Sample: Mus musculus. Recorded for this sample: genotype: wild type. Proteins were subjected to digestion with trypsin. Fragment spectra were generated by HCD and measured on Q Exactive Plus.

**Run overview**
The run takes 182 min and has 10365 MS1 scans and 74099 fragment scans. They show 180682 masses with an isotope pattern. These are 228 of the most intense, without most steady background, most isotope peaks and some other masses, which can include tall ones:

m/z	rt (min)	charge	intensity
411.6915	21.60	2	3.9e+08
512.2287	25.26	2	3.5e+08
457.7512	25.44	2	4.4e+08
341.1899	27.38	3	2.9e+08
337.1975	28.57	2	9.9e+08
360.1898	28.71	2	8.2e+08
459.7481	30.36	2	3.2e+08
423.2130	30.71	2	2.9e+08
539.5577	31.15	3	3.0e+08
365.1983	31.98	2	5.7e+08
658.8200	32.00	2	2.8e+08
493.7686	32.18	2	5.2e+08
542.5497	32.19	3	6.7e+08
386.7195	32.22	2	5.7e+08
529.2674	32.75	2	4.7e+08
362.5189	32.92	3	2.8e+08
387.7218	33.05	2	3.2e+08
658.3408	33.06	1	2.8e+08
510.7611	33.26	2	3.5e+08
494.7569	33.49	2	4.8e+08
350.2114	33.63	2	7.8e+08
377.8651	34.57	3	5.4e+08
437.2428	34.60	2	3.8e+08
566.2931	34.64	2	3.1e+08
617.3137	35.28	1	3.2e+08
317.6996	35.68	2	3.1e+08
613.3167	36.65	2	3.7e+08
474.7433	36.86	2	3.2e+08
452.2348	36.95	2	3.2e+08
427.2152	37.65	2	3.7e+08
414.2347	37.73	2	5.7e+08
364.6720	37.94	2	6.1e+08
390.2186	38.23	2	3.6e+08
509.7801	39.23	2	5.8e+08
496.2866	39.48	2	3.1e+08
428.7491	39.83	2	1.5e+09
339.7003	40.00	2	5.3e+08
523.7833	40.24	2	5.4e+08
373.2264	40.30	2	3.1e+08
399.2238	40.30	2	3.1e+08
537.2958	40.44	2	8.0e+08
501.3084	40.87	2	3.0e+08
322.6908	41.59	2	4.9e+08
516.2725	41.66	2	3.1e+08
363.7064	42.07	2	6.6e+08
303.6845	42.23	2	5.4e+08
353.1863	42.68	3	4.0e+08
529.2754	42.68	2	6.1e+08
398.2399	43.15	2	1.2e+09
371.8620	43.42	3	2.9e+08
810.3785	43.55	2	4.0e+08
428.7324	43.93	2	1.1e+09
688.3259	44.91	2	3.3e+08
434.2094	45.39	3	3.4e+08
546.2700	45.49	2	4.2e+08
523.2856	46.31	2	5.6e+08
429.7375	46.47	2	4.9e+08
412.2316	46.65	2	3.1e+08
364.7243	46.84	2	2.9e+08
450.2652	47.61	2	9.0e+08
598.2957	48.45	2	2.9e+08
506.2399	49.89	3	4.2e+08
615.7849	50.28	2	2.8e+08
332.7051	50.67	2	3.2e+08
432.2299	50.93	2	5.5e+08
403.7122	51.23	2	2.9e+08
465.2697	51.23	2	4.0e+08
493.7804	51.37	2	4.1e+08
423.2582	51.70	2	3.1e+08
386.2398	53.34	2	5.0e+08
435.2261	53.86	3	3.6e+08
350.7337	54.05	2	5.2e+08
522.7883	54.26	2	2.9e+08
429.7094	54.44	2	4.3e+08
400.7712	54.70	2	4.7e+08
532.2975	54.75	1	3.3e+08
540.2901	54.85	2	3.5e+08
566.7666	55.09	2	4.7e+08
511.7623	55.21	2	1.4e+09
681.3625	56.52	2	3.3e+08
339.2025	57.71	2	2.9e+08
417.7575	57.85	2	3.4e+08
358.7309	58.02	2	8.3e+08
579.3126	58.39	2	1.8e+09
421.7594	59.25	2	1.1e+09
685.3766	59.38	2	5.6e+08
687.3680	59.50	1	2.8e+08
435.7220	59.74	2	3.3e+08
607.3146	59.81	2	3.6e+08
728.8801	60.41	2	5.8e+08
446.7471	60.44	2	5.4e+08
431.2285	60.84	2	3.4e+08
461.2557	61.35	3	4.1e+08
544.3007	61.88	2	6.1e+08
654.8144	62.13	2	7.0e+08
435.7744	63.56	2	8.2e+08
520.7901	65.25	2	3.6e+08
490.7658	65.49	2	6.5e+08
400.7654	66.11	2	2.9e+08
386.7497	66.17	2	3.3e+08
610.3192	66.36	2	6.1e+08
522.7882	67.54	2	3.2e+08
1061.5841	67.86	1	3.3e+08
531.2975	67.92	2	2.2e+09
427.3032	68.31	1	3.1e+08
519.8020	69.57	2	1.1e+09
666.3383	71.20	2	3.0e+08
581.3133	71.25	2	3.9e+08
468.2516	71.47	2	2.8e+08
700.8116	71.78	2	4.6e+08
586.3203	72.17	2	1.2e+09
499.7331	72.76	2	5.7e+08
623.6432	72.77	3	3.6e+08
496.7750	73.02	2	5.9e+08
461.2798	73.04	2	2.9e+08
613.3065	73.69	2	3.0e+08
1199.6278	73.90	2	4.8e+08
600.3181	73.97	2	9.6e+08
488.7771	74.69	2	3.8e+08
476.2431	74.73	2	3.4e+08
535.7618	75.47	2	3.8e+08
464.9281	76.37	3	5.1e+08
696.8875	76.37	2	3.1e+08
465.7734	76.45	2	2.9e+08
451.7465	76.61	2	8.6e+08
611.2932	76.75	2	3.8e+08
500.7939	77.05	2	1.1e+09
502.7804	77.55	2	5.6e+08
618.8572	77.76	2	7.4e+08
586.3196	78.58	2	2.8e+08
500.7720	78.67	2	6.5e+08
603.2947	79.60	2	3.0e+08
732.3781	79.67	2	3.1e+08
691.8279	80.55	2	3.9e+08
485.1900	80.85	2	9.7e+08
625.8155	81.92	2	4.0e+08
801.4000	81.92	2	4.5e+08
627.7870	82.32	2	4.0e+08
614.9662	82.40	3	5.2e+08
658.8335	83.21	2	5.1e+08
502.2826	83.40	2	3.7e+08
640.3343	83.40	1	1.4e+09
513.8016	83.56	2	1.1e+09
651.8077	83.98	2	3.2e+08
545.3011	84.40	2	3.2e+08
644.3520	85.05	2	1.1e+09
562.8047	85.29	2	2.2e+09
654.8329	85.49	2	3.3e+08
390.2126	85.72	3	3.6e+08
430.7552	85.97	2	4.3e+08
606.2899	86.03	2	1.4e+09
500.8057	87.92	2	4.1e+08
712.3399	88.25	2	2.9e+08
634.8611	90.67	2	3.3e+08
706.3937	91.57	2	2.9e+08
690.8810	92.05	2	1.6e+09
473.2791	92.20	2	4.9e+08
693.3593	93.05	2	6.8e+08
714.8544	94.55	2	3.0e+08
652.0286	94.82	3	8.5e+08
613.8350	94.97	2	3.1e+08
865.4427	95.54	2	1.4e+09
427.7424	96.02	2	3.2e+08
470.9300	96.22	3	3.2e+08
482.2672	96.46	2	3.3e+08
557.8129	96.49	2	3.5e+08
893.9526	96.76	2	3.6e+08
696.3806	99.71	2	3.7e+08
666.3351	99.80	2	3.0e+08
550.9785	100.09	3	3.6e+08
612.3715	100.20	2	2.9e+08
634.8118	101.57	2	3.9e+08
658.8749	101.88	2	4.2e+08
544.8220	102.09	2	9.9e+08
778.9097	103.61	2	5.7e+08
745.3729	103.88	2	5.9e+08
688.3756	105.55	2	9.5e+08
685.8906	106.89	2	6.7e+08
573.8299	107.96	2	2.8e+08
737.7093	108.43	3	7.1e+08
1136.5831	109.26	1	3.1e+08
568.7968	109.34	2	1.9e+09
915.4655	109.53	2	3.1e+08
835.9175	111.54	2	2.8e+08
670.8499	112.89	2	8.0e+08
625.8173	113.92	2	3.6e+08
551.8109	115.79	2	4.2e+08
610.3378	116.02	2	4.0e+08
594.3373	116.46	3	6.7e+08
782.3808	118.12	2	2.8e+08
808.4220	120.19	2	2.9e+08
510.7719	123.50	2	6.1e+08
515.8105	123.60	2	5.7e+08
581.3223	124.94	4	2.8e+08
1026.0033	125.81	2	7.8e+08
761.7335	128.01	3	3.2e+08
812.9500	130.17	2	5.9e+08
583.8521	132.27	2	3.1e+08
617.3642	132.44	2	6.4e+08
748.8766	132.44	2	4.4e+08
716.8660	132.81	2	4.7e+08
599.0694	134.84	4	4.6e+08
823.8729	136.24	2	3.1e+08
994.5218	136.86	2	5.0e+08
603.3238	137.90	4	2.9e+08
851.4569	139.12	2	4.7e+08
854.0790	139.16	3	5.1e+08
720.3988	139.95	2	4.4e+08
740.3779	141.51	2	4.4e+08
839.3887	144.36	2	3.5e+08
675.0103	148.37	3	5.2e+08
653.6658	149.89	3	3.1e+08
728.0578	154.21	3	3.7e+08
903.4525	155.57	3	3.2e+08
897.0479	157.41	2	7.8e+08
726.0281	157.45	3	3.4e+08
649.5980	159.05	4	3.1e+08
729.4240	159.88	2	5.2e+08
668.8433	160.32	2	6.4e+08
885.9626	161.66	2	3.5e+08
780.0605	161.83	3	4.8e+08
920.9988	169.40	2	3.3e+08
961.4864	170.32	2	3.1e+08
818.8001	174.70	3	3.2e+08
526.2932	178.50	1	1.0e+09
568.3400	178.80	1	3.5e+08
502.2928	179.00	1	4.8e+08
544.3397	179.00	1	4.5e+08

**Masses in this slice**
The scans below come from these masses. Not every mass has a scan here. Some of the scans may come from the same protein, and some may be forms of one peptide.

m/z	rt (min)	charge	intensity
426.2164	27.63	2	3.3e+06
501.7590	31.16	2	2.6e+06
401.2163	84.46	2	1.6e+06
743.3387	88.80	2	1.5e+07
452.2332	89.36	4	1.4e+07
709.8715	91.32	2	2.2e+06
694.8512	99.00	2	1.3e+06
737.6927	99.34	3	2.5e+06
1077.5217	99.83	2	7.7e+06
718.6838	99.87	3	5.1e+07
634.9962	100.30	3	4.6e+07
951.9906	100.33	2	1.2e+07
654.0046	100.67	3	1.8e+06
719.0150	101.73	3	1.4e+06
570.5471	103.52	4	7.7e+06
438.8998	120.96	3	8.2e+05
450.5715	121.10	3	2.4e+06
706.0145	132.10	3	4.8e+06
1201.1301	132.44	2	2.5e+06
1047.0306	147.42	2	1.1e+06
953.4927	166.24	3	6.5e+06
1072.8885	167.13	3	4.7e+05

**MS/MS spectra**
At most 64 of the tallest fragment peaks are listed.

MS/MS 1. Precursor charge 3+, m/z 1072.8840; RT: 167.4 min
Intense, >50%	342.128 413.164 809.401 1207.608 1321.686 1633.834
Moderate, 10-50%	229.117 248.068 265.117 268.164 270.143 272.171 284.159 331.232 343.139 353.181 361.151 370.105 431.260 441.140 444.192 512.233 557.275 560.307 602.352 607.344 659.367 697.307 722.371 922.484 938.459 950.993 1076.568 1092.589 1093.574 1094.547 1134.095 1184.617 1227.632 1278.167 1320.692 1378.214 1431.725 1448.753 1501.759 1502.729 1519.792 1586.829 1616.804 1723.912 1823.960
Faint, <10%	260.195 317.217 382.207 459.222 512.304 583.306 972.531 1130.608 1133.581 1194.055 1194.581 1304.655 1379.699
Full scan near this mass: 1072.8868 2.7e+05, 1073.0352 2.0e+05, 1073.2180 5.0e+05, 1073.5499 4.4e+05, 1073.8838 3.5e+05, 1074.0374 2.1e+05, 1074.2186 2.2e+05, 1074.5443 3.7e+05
What it could be: no peptide assigned

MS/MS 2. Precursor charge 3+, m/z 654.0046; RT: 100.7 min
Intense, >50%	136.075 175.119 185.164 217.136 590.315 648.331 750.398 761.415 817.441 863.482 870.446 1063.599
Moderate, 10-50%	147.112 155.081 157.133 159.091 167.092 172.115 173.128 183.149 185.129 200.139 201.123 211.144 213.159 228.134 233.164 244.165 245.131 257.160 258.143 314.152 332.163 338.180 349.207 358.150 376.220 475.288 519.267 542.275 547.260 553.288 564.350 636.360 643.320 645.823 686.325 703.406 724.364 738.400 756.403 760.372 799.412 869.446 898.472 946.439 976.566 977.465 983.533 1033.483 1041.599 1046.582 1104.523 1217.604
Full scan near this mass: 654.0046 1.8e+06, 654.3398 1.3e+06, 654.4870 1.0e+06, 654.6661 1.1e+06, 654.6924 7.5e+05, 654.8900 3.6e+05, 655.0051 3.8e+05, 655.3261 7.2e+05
What it could be:
- AIYH(cam)TLNLC(cam)NIDVTQK | 65%
- (cam)-AIYHTLNLC(cam)NIDVTQK | 5%
From: V-type proton ATPase 116 kDa subunit a 1 (Atp6v0a1, Q9Z1G4), if the peptide is right
Fragment matches (best match): 136.075 is immonium Y | 147.112 is y(1) | 157.133 is a(2) | 185.129 is b(2) | 257.160 is y(2)-18 | 258.143 is y(2)-17 | 376.220 is y(3) | 475.288 is y(4) | 542.275 is b(4) | 590.315 is y(5) | 643.320 is b(5) | 648.331 is precursor-17^3+ | 703.406 is y(6) | 738.400 is b(6)-18 | 756.403 is b(6) | 817.441 is y(7) | 870.446 is b(7) | 977.465 is y(8) | 983.533 is b(8)

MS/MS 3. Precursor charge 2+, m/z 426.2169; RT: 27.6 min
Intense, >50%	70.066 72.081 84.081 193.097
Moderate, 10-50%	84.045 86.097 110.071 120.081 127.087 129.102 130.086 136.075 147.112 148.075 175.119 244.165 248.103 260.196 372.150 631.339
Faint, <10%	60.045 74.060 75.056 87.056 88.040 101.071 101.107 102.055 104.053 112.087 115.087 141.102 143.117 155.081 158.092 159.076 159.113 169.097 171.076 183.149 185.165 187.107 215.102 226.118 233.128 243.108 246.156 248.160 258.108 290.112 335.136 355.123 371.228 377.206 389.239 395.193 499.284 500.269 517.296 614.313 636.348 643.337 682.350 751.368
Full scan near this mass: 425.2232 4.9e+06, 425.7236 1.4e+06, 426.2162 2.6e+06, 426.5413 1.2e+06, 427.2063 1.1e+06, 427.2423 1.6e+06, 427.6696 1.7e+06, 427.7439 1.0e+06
What it could be:
- YGNQELK | 99%
From: 1-acyl-sn-glycerol-3-phosphate acyltransferase gamma (Agpat3, Q9D517)
Fragment matches: 84.045 is immonium E-18 | 84.081 is immonium K-17 | 86.097 is immonium L/I | 87.056 is immonium N | 101.071 is immonium Q | 101.107 is immonium K | 102.055 is immonium E | 129.102 is y(1)-18 | 130.086 is y(1)-17 | 136.075 is immonium Y | 147.112 is y(1) | 193.097 is a(2) | 260.196 is y(2) | 335.136 is b(3) | 371.228 is y(3)-18 | 372.150 is internal-NQE | 389.239 is y(3) | 499.284 is y(4)-18 | 500.269 is y(4)-17 | 517.296 is y(4) | 614.313 is y(5)-17 | 631.339 is y(5)

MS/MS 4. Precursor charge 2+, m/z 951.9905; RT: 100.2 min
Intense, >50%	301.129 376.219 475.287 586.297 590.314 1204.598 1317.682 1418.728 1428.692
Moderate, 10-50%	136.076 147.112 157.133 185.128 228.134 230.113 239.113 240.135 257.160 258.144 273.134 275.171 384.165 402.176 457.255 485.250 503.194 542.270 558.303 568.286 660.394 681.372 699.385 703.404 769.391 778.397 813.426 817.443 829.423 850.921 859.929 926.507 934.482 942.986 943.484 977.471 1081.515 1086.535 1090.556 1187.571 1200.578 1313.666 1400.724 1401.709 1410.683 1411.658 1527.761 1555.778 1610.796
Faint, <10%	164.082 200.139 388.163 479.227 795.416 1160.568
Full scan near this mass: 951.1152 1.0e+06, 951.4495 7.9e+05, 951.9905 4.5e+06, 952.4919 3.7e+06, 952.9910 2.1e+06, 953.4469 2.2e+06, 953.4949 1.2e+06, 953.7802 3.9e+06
What it could be:
- AIYHTLNLC(cam)NIDVTQK | 99%
From: V-type proton ATPase 116 kDa subunit a 1 (Atp6v0a1, Q9Z1G4)
Fragment matches: 136.076 is immonium Y | 147.112 is y(1) | 157.133 is a(2) | 185.128 is b(2) | 200.139 is internal-LN-28 | 228.134 is internal-LN | 230.113 is internal-TQ | 239.113 is internal-HT | 257.160 is y(2)-18 | 258.144 is y(2)-17 | 273.134 is internal-YH-28 | 275.171 is y(2) | 301.129 is internal-YH | 376.219 is y(3) | 384.165 is internal-YHT-18 | 388.163 is internal-NLC(cam) | 402.176 is internal-YHT | 457.255 is a(4) | 475.287 is y(4) | 485.250 is b(4) | 503.194 is internal-C(cam)NID | 558.303 is a(5) | 568.286 is b(5)-18 | 586.297 is b(5) | 590.314 is y(5) | 681.372 is b(6)-18 | 699.385 is b(6) | 703.404 is y(6) | 769.391 is y(13)-18^2+ | 778.397 is y(13)^2+ | 795.416 is b(7)-18 | 813.426 is b(7) | 817.443 is y(7) | 850.921 is y(14)-18^2+ | 859.929 is y(14)^2+ | 926.507 is b(8) | 942.986 is precursor-18^2+ | 943.484 is precursor-17^2+ | 977.471 is y(8) | 1086.535 is b(9) | 1090.556 is y(9) | 1187.571 is y(10)-17 | 1200.578 is b(10) | 1204.598 is y(10) | 1313.666 is b(11) | 1317.682 is y(11) | 1400.724 is y(12)-18 | 1401.709 is y(12)-17 | 1410.683 is b(12)-18 | 1411.658 is b(12)-17 | 1418.728 is y(12) | 1428.692 is b(12) | 1527.761 is b(13) | 1555.778 is y(13) | 1610.796 is b(14)-18

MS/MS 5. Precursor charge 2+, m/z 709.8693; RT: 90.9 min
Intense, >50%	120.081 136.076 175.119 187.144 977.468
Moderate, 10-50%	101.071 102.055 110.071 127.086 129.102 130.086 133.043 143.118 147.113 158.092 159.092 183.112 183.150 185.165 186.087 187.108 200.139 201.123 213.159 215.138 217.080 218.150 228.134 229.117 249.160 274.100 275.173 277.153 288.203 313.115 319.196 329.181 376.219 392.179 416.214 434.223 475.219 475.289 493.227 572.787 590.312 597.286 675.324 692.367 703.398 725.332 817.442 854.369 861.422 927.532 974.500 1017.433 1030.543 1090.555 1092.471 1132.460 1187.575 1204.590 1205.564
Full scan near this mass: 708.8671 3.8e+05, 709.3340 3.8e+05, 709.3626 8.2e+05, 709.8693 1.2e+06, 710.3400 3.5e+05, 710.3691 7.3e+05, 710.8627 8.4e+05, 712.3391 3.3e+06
Relative to scan 4, the neutral mass is about 484.24 Da lighter. The peaks in common include that scan's y(3), y(4), y(5), y(6), y(7), y(8), y(9) and y(10). Moved by the same mass: scan 4's b(6) to 215.138 (b(2) here), b(7) to 329.181 (b(3) here).
What it could be:
- TLNLC(cam)NIDVTQK | 99%
From: V-type proton ATPase 116 kDa subunit a 1 (Atp6v0a1, Q9Z1G4)
Fragment matches: 101.071 is immonium Q | 129.102 is y(1)-18 | 130.086 is y(1)-17 | 133.043 is immonium C(cam) | 147.113 is y(1) | 187.144 is a(2) | 215.138 is b(2) | 275.173 is y(2) | 329.181 is b(3) | 376.219 is y(3) | 475.289 is y(4) | 590.312 is y(5) | 703.398 is y(6) | 817.442 is y(7) | 977.468 is y(8) | 1090.555 is y(9) | 1187.575 is y(10)-17 | 1204.590 is y(10)

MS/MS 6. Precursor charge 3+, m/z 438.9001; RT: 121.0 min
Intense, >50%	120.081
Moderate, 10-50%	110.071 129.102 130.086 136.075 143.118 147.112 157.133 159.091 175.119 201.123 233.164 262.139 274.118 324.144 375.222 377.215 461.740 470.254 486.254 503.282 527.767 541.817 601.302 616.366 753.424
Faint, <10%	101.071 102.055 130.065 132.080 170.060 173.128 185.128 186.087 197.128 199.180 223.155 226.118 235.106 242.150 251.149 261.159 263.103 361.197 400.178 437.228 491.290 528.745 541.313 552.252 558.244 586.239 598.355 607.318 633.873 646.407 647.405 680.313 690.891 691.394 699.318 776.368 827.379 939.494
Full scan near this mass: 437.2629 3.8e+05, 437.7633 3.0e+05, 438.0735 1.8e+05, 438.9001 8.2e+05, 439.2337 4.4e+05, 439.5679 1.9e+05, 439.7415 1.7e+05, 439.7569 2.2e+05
What it could be:
- LFDWHIQLDK | 99%
From: Nesprin-1 (Syne1, Q6ZWR6)
Fragment matches: 101.071 is immonium Q | 110.071 is immonium H | 120.081 is immonium F | 129.102 is y(1)-18 | 130.086 is y(1)-17 | 147.112 is y(1) | 159.091 is immonium W | 223.155 is internal-HI-28 | 233.164 is a(2) | 235.106 is internal-FD-28 | 242.150 is internal-IQ | 251.149 is internal-HI | 261.159 is b(2) | 262.139 is y(2) | 263.103 is internal-FD | 324.144 is internal-WH | 375.222 is y(3) | 377.215 is y(6)^2+ | 437.228 is internal-WHI | 470.254 is y(7)^2+ | 486.254 is y(4)-17 | 503.282 is y(4) | 527.767 is y(8)^2+ | 552.252 is internal-DWHI | 586.239 is internal-FDWH | 598.355 is y(5)-18 | 601.302 is y(9)^2+ | 616.366 is y(5) | 699.318 is b(5) | 753.424 is y(6) | 939.494 is y(7)

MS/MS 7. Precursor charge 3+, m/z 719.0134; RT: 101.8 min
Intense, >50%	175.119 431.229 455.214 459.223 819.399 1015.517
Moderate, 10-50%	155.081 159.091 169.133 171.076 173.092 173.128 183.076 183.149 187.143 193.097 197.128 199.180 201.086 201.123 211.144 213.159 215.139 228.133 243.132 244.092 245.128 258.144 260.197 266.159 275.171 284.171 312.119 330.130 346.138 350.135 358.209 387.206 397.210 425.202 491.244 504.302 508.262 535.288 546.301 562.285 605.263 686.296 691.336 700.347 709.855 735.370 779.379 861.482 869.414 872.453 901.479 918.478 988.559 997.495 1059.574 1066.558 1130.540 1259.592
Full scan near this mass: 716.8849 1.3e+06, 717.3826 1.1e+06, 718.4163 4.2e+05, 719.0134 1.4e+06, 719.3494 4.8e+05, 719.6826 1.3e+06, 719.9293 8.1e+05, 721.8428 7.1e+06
What it could be:
- Q(deam)AEIENPLEDPVTGDYVHK | 98%
From: V-type proton ATPase 116 kDa subunit a 1 (Atp6v0a1, Q9Z1G4)
Fragment matches: 173.092 is a(2) | 183.076 is b(2)-18 | 201.086 is b(2) | 258.144 is internal-VTG | 266.159 is y(2)-18 | 284.171 is y(2) | 312.119 is b(3)-18 | 330.130 is b(3) | 425.202 is b(4)-18 | 455.214 is internal-PLED | 508.262 is y(9)^2+ | 546.301 is y(4) | 686.296 is b(6) | 700.347 is y(6)-18 | 735.370 is y(13)^2+ | 819.399 is y(7) | 997.495 is y(9)-18 | 1015.517 is y(9) | 1130.540 is y(10) | 1259.592 is y(11)

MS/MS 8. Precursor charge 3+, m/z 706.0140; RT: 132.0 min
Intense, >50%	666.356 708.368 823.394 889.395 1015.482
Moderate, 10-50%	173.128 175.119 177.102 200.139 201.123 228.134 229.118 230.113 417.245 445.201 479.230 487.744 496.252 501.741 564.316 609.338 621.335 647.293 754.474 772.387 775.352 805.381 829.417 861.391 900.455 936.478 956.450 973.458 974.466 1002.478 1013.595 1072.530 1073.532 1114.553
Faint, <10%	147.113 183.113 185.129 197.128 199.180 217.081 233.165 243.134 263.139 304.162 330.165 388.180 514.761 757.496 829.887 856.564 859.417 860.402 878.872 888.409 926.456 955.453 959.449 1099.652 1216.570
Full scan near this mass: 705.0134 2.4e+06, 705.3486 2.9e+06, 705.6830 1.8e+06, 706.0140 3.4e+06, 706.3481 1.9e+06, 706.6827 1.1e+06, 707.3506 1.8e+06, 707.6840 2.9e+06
What it could be:
- FTH(cam)GFQNIVDAYGIGTYR | 45%
- (cam)-FTHGFQNIVDAYGIGTYR | 20%
From: V-type proton ATPase 116 kDa subunit a 1 (Atp6v0a1, Q9Z1G4), if the peptide is right
Fragment matches (best match): 175.119 is y(1) | 200.139 is internal-NI-28 | 228.134 is internal-NI | 388.180 is b(6)^2+ | 445.201 is b(7)^2+ | 496.252 is y(4) | 501.741 is b(8)^2+ | 609.338 is y(5) | 647.293 is b(5) | 666.356 is y(6) | 775.352 is b(6) | 829.417 is y(7) | 889.395 is b(7) | 900.455 is y(8) | 1002.478 is b(8) | 1015.482 is y(9) | 1114.553 is y(10) | 1216.570 is b(10)

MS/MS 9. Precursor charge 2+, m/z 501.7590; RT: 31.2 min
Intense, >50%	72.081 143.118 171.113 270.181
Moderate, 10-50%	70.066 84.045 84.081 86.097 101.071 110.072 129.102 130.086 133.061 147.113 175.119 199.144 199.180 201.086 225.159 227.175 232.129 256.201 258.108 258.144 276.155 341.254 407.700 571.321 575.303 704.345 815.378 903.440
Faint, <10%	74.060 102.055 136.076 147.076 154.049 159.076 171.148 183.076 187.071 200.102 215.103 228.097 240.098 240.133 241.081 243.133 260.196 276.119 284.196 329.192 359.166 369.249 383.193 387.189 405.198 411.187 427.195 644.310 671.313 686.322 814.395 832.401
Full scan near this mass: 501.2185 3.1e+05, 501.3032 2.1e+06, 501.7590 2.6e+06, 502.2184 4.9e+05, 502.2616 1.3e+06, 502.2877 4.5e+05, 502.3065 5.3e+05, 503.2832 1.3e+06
What it could be:
- VAQEGLEEK | 99%
From: Nesprin-1 (Syne1, Q6ZWR6)
Fragment matches: 72.081 is immonium V | 84.045 is immonium E-18 | 84.081 is immonium K-17 | 86.097 is immonium L/I | 101.071 is immonium Q | 102.055 is immonium E | 129.102 is y(1)-18 | 130.086 is y(1)-17 | 143.118 is a(2) | 147.113 is y(1) | 159.076 is internal-EG-28 | 171.113 is b(2) | 187.071 is internal-EG | 200.102 is internal-AQ | 240.098 is internal-QE-18 | 243.133 is internal-LE | 258.108 is internal-QE | 258.144 is y(2)-18 | 276.155 is y(2) | 387.189 is y(3)-18 | 405.198 is y(3) | 407.700 is y(7)-18^2+ | 411.187 is b(4)-17 | 575.303 is y(5) | 704.345 is y(6) | 814.395 is y(7)-18 | 815.378 is y(7)-17 | 832.401 is y(7) | 903.440 is y(8)

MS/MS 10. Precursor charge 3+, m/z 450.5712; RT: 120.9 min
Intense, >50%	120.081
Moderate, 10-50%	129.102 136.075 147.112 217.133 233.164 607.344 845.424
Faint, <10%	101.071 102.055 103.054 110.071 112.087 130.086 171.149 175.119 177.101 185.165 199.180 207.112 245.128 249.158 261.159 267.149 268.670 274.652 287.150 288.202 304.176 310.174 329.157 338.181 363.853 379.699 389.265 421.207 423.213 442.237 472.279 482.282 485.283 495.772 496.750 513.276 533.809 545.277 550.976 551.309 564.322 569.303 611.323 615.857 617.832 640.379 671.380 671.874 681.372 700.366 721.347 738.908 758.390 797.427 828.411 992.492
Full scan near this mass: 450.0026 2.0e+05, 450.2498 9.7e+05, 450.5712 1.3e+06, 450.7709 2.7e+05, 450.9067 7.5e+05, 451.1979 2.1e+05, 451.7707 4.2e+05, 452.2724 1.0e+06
What it could be:
- FLPFSFEH(cam)IR | 75%
From: V-type proton ATPase 116 kDa subunit a 1 (Atp6v0a1, Q9Z1G4), if the peptide is right
Fragment matches: 102.055 is immonium E | 110.071 is immonium H | 112.087 is immonium R-17 | 120.081 is immonium F | 175.119 is y(1) | 217.133 is internal-PF-28 | 233.164 is a(2) | 245.128 is internal-PF | 261.159 is b(2) | 288.202 is y(2) | 363.853 is y(8)^3+ | 379.699 is y(5)^2+ | 423.213 is y(6)^2+ | 482.282 is y(3) | 496.750 is y(7)^2+ | 545.277 is y(8)^2+ | 611.323 is y(4) | 758.390 is y(5) | 845.424 is y(6) | 992.492 is y(7)

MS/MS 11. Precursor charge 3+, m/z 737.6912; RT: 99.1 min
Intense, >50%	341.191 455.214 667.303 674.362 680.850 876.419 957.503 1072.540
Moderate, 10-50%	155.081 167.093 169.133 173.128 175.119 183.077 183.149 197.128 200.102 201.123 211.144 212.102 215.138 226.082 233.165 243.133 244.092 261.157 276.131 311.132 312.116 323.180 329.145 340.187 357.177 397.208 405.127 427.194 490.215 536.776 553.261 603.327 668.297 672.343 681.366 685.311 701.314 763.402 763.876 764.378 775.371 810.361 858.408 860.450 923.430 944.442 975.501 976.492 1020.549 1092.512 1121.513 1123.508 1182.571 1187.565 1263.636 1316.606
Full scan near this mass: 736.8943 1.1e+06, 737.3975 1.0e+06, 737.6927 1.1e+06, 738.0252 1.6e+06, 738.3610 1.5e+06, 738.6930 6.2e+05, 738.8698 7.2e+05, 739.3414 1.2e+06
What it could be:
- QAEIENPLEDPVTGDYVH(cam)K | 70%
- QAEIENPLEDPVTGDYVHK(cam) | 5%
From: V-type proton ATPase 116 kDa subunit a 1 (Atp6v0a1, Q9Z1G4), if the peptide is right
Fragment matches (best match): 183.077 is b(2)-17 | 200.102 is b(2) | 311.132 is b(3)-18 | 312.116 is b(3)-17 | 323.180 is y(2)-18 | 329.145 is b(3) | 340.187 is internal-PLE | 341.191 is y(2) | 357.177 is internal-IEN | 455.214 is internal-PLED | 536.776 is y(9)^2+ | 553.261 is b(5)-18 | 603.327 is y(4) | 667.303 is b(6)-18 | 685.311 is b(6) | 701.314 is y(5)-17 | 763.876 is y(13)^2+ | 764.378 is y(13)^2+ 13C | 775.371 is y(6) | 858.408 is y(7)-18 | 876.419 is y(7) | 1072.540 is y(9) | 1121.513 is b(10)-18 | 1187.565 is y(10) | 1316.606 is y(11)

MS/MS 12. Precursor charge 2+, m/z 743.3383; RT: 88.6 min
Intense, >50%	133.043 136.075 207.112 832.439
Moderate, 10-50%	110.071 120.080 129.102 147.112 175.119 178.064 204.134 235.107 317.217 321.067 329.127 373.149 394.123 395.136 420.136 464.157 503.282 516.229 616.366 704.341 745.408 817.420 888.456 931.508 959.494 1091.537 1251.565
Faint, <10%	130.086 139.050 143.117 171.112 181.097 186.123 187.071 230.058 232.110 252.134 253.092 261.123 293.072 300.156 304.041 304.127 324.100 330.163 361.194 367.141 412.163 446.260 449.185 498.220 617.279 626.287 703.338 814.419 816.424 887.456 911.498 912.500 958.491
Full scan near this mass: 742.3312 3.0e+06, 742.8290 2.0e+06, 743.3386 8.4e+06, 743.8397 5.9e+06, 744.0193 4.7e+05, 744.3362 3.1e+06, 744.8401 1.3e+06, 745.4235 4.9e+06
What it could be:
- AYC(cam)C(cam)VSELGELGK | 99%
From: V-type proton ATPase 116 kDa subunit a 1 (Atp6v0a1, Q9Z1G4)
Fragment matches: 129.102 is y(1)-18 | 130.086 is y(1)-17 | 133.043 is immonium C(cam) | 136.075 is immonium Y | 143.117 is internal-LG-28 | 147.112 is y(1) | 171.112 is internal-LG | 186.123 is y(2)-18 | 187.071 is internal-GE | 204.134 is y(2) | 207.112 is a(2) | 235.107 is b(2) | 293.072 is internal-C(cam)C(cam)-28 | 300.156 is internal-ELG | 317.217 is y(3) | 321.067 is internal-C(cam)C(cam) | 324.100 is internal-YC(cam) | 330.163 is internal-SEL | 367.141 is a(3) | 395.136 is b(3) | 420.136 is internal-C(cam)C(cam)V | 446.260 is y(4) | 503.282 is y(5) | 616.366 is y(6) | 617.279 is y(11)-18^2+ | 626.287 is y(11)^2+ | 745.408 is y(7) | 832.439 is y(8) | 931.508 is y(9) | 1091.537 is y(10) | 1251.565 is y(11)

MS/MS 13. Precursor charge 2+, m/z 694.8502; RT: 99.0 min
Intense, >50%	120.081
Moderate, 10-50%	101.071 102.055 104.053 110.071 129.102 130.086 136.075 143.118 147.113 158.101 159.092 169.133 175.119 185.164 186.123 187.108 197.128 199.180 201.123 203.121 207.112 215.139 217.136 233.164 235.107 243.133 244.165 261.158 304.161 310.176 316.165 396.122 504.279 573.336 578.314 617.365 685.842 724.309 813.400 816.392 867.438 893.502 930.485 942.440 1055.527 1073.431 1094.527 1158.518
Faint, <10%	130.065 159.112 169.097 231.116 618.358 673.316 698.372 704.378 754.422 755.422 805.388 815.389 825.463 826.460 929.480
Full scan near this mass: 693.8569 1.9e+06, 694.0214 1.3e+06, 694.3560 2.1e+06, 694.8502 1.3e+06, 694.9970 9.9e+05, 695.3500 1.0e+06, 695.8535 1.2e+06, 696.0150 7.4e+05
What it could be:
- VSFLEDTTSVYK | 99%
From: Nesprin-1 (Syne1, Q6ZWR6)
Fragment matches: 102.055 is immonium E | 120.081 is immonium F | 129.102 is y(1)-18 | 130.086 is y(1)-17 | 136.075 is immonium Y | 147.113 is y(1) | 159.112 is a(2) | 169.097 is b(2)-18 | 187.108 is b(2) | 310.176 is y(2) | 316.165 is b(3)-18 | 673.316 is b(6)-18 | 685.842 is precursor-18^2+ | 698.372 is y(6) | 813.400 is y(7) | 942.440 is y(8) | 1055.527 is y(9)

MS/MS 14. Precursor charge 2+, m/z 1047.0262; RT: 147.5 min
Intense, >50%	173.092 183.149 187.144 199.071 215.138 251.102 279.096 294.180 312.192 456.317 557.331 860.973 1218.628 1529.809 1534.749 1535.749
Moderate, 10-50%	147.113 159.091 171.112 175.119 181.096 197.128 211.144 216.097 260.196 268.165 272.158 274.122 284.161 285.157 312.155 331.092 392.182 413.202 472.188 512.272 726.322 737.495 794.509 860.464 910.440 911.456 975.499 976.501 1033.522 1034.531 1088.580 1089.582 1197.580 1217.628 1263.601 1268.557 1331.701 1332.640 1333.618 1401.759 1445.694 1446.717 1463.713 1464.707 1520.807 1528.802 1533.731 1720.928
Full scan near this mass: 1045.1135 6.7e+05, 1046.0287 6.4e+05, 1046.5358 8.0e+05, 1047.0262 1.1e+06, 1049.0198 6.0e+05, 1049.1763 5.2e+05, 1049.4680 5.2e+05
What it could be:
- DYLGNPTIEIDTQLEELK selected as M+2 | 50%
- DYLGN(deam)PTIEIDTQLEELK selected as M+1 | 45%
From: Nesprin-1 (Syne1, Q6ZWR6)
Fragment matches (best match): 147.113 is y(1) | 251.102 is a(2) | 260.196 is y(2) | 279.096 is b(2) | 392.182 is b(3) | 860.464 is y(7) | 975.499 is y(8) | 976.501 is y(8) 13C | 1088.580 is y(9) | 1089.582 is y(9) 13C | 1217.628 is y(10) | 1218.628 is y(10) 13C | 1332.640 is b(12) | 1528.802 is y(13) | 1529.809 is y(13) 13C

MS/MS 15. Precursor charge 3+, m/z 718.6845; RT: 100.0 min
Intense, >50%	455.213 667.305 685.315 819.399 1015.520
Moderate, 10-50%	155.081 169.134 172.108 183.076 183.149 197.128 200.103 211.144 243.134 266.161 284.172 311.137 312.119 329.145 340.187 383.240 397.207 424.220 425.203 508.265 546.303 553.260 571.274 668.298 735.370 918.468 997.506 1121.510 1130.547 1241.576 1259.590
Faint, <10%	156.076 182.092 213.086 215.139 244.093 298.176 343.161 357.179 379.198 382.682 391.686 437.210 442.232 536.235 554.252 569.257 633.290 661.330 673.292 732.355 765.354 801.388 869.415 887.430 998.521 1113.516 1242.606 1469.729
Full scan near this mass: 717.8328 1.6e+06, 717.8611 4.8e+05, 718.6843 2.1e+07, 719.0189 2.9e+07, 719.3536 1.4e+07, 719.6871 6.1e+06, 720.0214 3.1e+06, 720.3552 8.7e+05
Against scan 7, the neutral mass is about 0.99 Da lighter. The peaks in common include scan 7's y(2), y(4), y(7), y(9), y(9)^2+, y(10), y(11) and y(13)^2+. Shifted by that mass: that scan's b(2) to 200.103, b(3) to 329.145, b(6) to 685.315.
What it could be:
- QAEIENPLEDPVTGDYVHK | 99%
From: V-type proton ATPase 116 kDa subunit a 1 (Atp6v0a1, Q9Z1G4)
Fragment matches: 169.134 is internal-PV-28 | 172.108 is a(2) | 182.092 is b(2)-18 | 183.076 is b(2)-17 | 183.149 is internal-PL-28 | 197.128 is internal-PV | 200.103 is b(2) | 211.144 is internal-PL | 213.086 is internal-DP | 215.139 is internal-EI-28 | 243.134 is internal-EI | 244.093 is internal-EN | 266.161 is y(2)-18 | 284.172 is y(2) | 298.176 is internal-PVT | 311.137 is b(3)-18 | 312.119 is b(3)-17 | 329.145 is b(3) | 340.187 is internal-PLE | 357.179 is internal-IEN | 383.240 is y(3) | 424.220 is b(4)-18 | 425.203 is b(4)-17 | 442.232 is b(4) | 455.213 is internal-PLED | 508.265 is y(9)^2+ | 546.303 is y(4) | 553.260 is b(5)-18 | 571.274 is b(5) | 633.290 is internal-PVTGDY | 661.330 is y(5) | 667.305 is b(6)-18 | 685.315 is b(6) | 735.370 is y(13)^2+ | 801.388 is y(7)-18 | 819.399 is y(7) | 918.468 is y(8) | 997.506 is y(9)-18 | 1015.520 is y(9) | 1113.516 is y(10)-17 | 1121.510 is b(10)-18 | 1130.547 is y(10) | 1241.576 is y(11)-18 | 1259.590 is y(11) | 1469.729 is y(13)

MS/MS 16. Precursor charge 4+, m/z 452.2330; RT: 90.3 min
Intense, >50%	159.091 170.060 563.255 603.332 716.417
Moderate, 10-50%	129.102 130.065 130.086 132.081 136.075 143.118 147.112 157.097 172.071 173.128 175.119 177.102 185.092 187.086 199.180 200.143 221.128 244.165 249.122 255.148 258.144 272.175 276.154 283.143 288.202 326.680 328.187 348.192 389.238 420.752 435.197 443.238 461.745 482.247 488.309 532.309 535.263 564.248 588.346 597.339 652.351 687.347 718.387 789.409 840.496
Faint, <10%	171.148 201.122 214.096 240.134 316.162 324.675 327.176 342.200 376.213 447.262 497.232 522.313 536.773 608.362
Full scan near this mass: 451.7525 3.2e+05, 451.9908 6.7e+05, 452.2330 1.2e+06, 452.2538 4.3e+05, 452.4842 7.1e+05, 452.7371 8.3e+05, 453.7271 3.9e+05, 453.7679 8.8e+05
What it could be:
- KESFRSTGQPWQPEK selected as M+1 | 50%
From: Nesprin-1 (Syne1, Q6ZWR6), if the peptide is right
Fragment matches: 129.102 is y(1)-18 | 130.086 is y(1)-17 | 147.112 is y(1) | 159.091 is immonium W | 240.134 is b(2)-18 | 258.144 is b(2) | 276.154 is y(2) | 316.162 is b(5)-17^2+ | 324.675 is b(5)^2+ | 687.347 is y(5)

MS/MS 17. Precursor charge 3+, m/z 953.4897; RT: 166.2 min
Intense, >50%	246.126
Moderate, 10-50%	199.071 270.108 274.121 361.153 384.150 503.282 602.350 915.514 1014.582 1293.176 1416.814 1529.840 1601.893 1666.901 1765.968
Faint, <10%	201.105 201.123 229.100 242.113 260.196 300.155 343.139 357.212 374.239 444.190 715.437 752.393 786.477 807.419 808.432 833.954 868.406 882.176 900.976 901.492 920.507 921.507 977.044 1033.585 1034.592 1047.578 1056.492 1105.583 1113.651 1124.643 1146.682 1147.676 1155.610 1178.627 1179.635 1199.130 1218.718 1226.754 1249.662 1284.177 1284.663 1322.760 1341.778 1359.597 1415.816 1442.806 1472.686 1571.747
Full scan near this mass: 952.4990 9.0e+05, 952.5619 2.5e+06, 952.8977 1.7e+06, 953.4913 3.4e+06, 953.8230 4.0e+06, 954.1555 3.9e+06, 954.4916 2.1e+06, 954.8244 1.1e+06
What it could be:
- C(cam)LSTSTDAASVVHSTDLVVEAIVENLK | 99%
From: Hydroxyacyl-coenzyme A dehydrogenase, mitochondrial (Hadh, Q61425)
Fragment matches: 201.123 is internal-LS | 246.126 is a(2) | 260.196 is y(2) | 274.121 is b(2) | 300.155 is internal-VEA | 343.139 is b(3)-18 | 357.212 is y(3)-17 | 361.153 is b(3) | 374.239 is y(3) | 444.190 is b(4)-18 | 503.282 is y(4) | 602.350 is y(5) | 715.437 is y(6) | 786.477 is y(7) | 833.954 is y(15)^2+ | 915.514 is y(8) | 1014.582 is y(9) | 1047.578 is y(20)^2+ | 1113.651 is y(10) | 1155.610 is y(22)^2+ | 1199.130 is y(23)^2+ | 1249.662 is y(24)^2+ | 1284.663 is y(25)-17^2+ | 1293.176 is y(25)^2+ | 1442.806 is y(13) | 1529.840 is y(14) | 1666.901 is y(15) | 1765.968 is y(16)

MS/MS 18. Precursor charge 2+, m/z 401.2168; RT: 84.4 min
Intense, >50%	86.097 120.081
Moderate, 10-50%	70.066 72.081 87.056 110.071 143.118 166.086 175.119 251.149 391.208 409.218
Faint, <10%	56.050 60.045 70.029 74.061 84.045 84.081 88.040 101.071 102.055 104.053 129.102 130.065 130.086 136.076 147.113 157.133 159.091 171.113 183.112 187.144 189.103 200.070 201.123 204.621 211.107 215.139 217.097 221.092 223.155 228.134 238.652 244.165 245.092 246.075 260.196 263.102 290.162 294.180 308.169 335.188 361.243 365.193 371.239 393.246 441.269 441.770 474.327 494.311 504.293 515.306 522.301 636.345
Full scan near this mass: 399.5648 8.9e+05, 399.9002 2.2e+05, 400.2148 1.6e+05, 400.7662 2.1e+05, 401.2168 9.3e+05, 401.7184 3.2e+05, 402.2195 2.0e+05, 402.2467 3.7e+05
What it could be:
- HLGTLNF | 95%
From: V-type proton ATPase 116 kDa subunit a 1 (Atp6v0a1, Q9Z1G4)
Fragment matches: 74.061 is immonium T | 86.097 is immonium L/I | 87.056 is immonium N | 110.071 is immonium H | 120.081 is immonium F | 143.118 is internal-LG-28 | 166.086 is y(1) | 171.113 is internal-LG | 187.144 is internal-TL-28 | 215.139 is internal-TL | 223.155 is a(2) | 228.134 is internal-LN | 251.149 is b(2) | 263.102 is y(2)-17 | 290.162 is b(3)-18 | 308.169 is b(3) | 391.208 is b(4)-18 | 409.218 is b(4) | 504.293 is b(5)-18 | 522.301 is b(5) | 636.345 is b(6)

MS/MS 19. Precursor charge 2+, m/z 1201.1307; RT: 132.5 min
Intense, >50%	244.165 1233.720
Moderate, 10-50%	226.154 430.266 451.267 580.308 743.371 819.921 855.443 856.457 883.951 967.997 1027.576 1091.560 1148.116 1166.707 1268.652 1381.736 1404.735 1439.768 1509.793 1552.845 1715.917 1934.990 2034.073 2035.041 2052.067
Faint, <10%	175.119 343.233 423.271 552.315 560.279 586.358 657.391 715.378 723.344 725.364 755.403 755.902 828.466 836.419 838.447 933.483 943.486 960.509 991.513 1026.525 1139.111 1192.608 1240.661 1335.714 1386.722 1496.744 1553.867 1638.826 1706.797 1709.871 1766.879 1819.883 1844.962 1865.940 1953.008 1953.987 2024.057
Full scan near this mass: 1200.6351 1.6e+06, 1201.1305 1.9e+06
What it could be:
- LLQNILEQEQEQVLYSSPNR | 90%
From: Nesprin-1 (Syne1, Q6ZWR6)
Fragment matches: 175.119 is y(1) | 451.267 is b(4)-18 | 560.279 is y(5) | 723.344 is y(6) | 836.419 is y(7) | 1706.797 is y(14) | 1819.883 is y(15)

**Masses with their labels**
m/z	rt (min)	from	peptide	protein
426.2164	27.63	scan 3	YGNQELK	Agpat3
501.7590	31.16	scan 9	VAQEGLEEK	Syne1
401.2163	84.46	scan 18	HLGTLNF	Atp6v0a1
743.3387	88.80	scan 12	AYC(cam)C(cam)VSELGELGK	Atp6v0a1
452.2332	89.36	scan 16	KESFRSTGQPWQPEK selected as M+1 (only a guess)	Syne1, if the peptide is right
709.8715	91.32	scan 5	TLNLC(cam)NIDVTQK	Atp6v0a1
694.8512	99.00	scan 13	VSFLEDTTSVYK	Syne1
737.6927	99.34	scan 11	QAEIENPLEDPVTGDYVH(cam)K (uncertain)	Atp6v0a1, if the peptide is right
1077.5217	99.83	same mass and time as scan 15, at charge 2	QAEIENPLEDPVTGDYVHK	Atp6v0a1
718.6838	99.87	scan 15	QAEIENPLEDPVTGDYVHK	Atp6v0a1
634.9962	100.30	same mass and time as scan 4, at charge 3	AIYHTLNLC(cam)NIDVTQK	Atp6v0a1
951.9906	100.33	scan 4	AIYHTLNLC(cam)NIDVTQK	Atp6v0a1
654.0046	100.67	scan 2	AIYH(cam)TLNLC(cam)NIDVTQK (uncertain)	Atp6v0a1, if the peptide is right
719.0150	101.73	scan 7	Q(deam)AEIENPLEDPVTGDYVHK	Atp6v0a1
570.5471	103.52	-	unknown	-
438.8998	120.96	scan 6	LFDWHIQLDK	Syne1
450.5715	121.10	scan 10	FLPFSFEH(cam)IR (uncertain)	Atp6v0a1, if the peptide is right
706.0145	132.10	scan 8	FTH(cam)GFQNIVDAYGIGTYR (only a guess)	Atp6v0a1, if the peptide is right
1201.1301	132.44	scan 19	LLQNILEQEQEQVLYSSPNR	Syne1
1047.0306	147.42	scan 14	DYLGNPTIEIDTQLEELK selected as M+2 (uncertain)	Syne1
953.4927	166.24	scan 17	C(cam)LSTSTDAASVVHSTDLVVEAIVENLK	Hadh
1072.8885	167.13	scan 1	unknown	-

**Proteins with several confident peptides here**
- Scans 4, 5, 7, 12, 15 and 18: 5 peptides of V-type proton ATPase 116 kDa subunit a 1 (Atp6v0a1, Q9Z1G4). These scans cover residues 22-34, 206-224, 309-324 and 675-681 of its 839 residues. Scans 2, 8, 10 and 11 may belong here too.
- Scans 6, 9, 13, 14 and 19: 5 peptides of Nesprin-1 (Syne1, Q6ZWR6). These scans cover residues 396-405, 945-953, 4768-4779, 5342-5359 and 6315-6334 of its 8799 residues. Scan 16 may belong here too.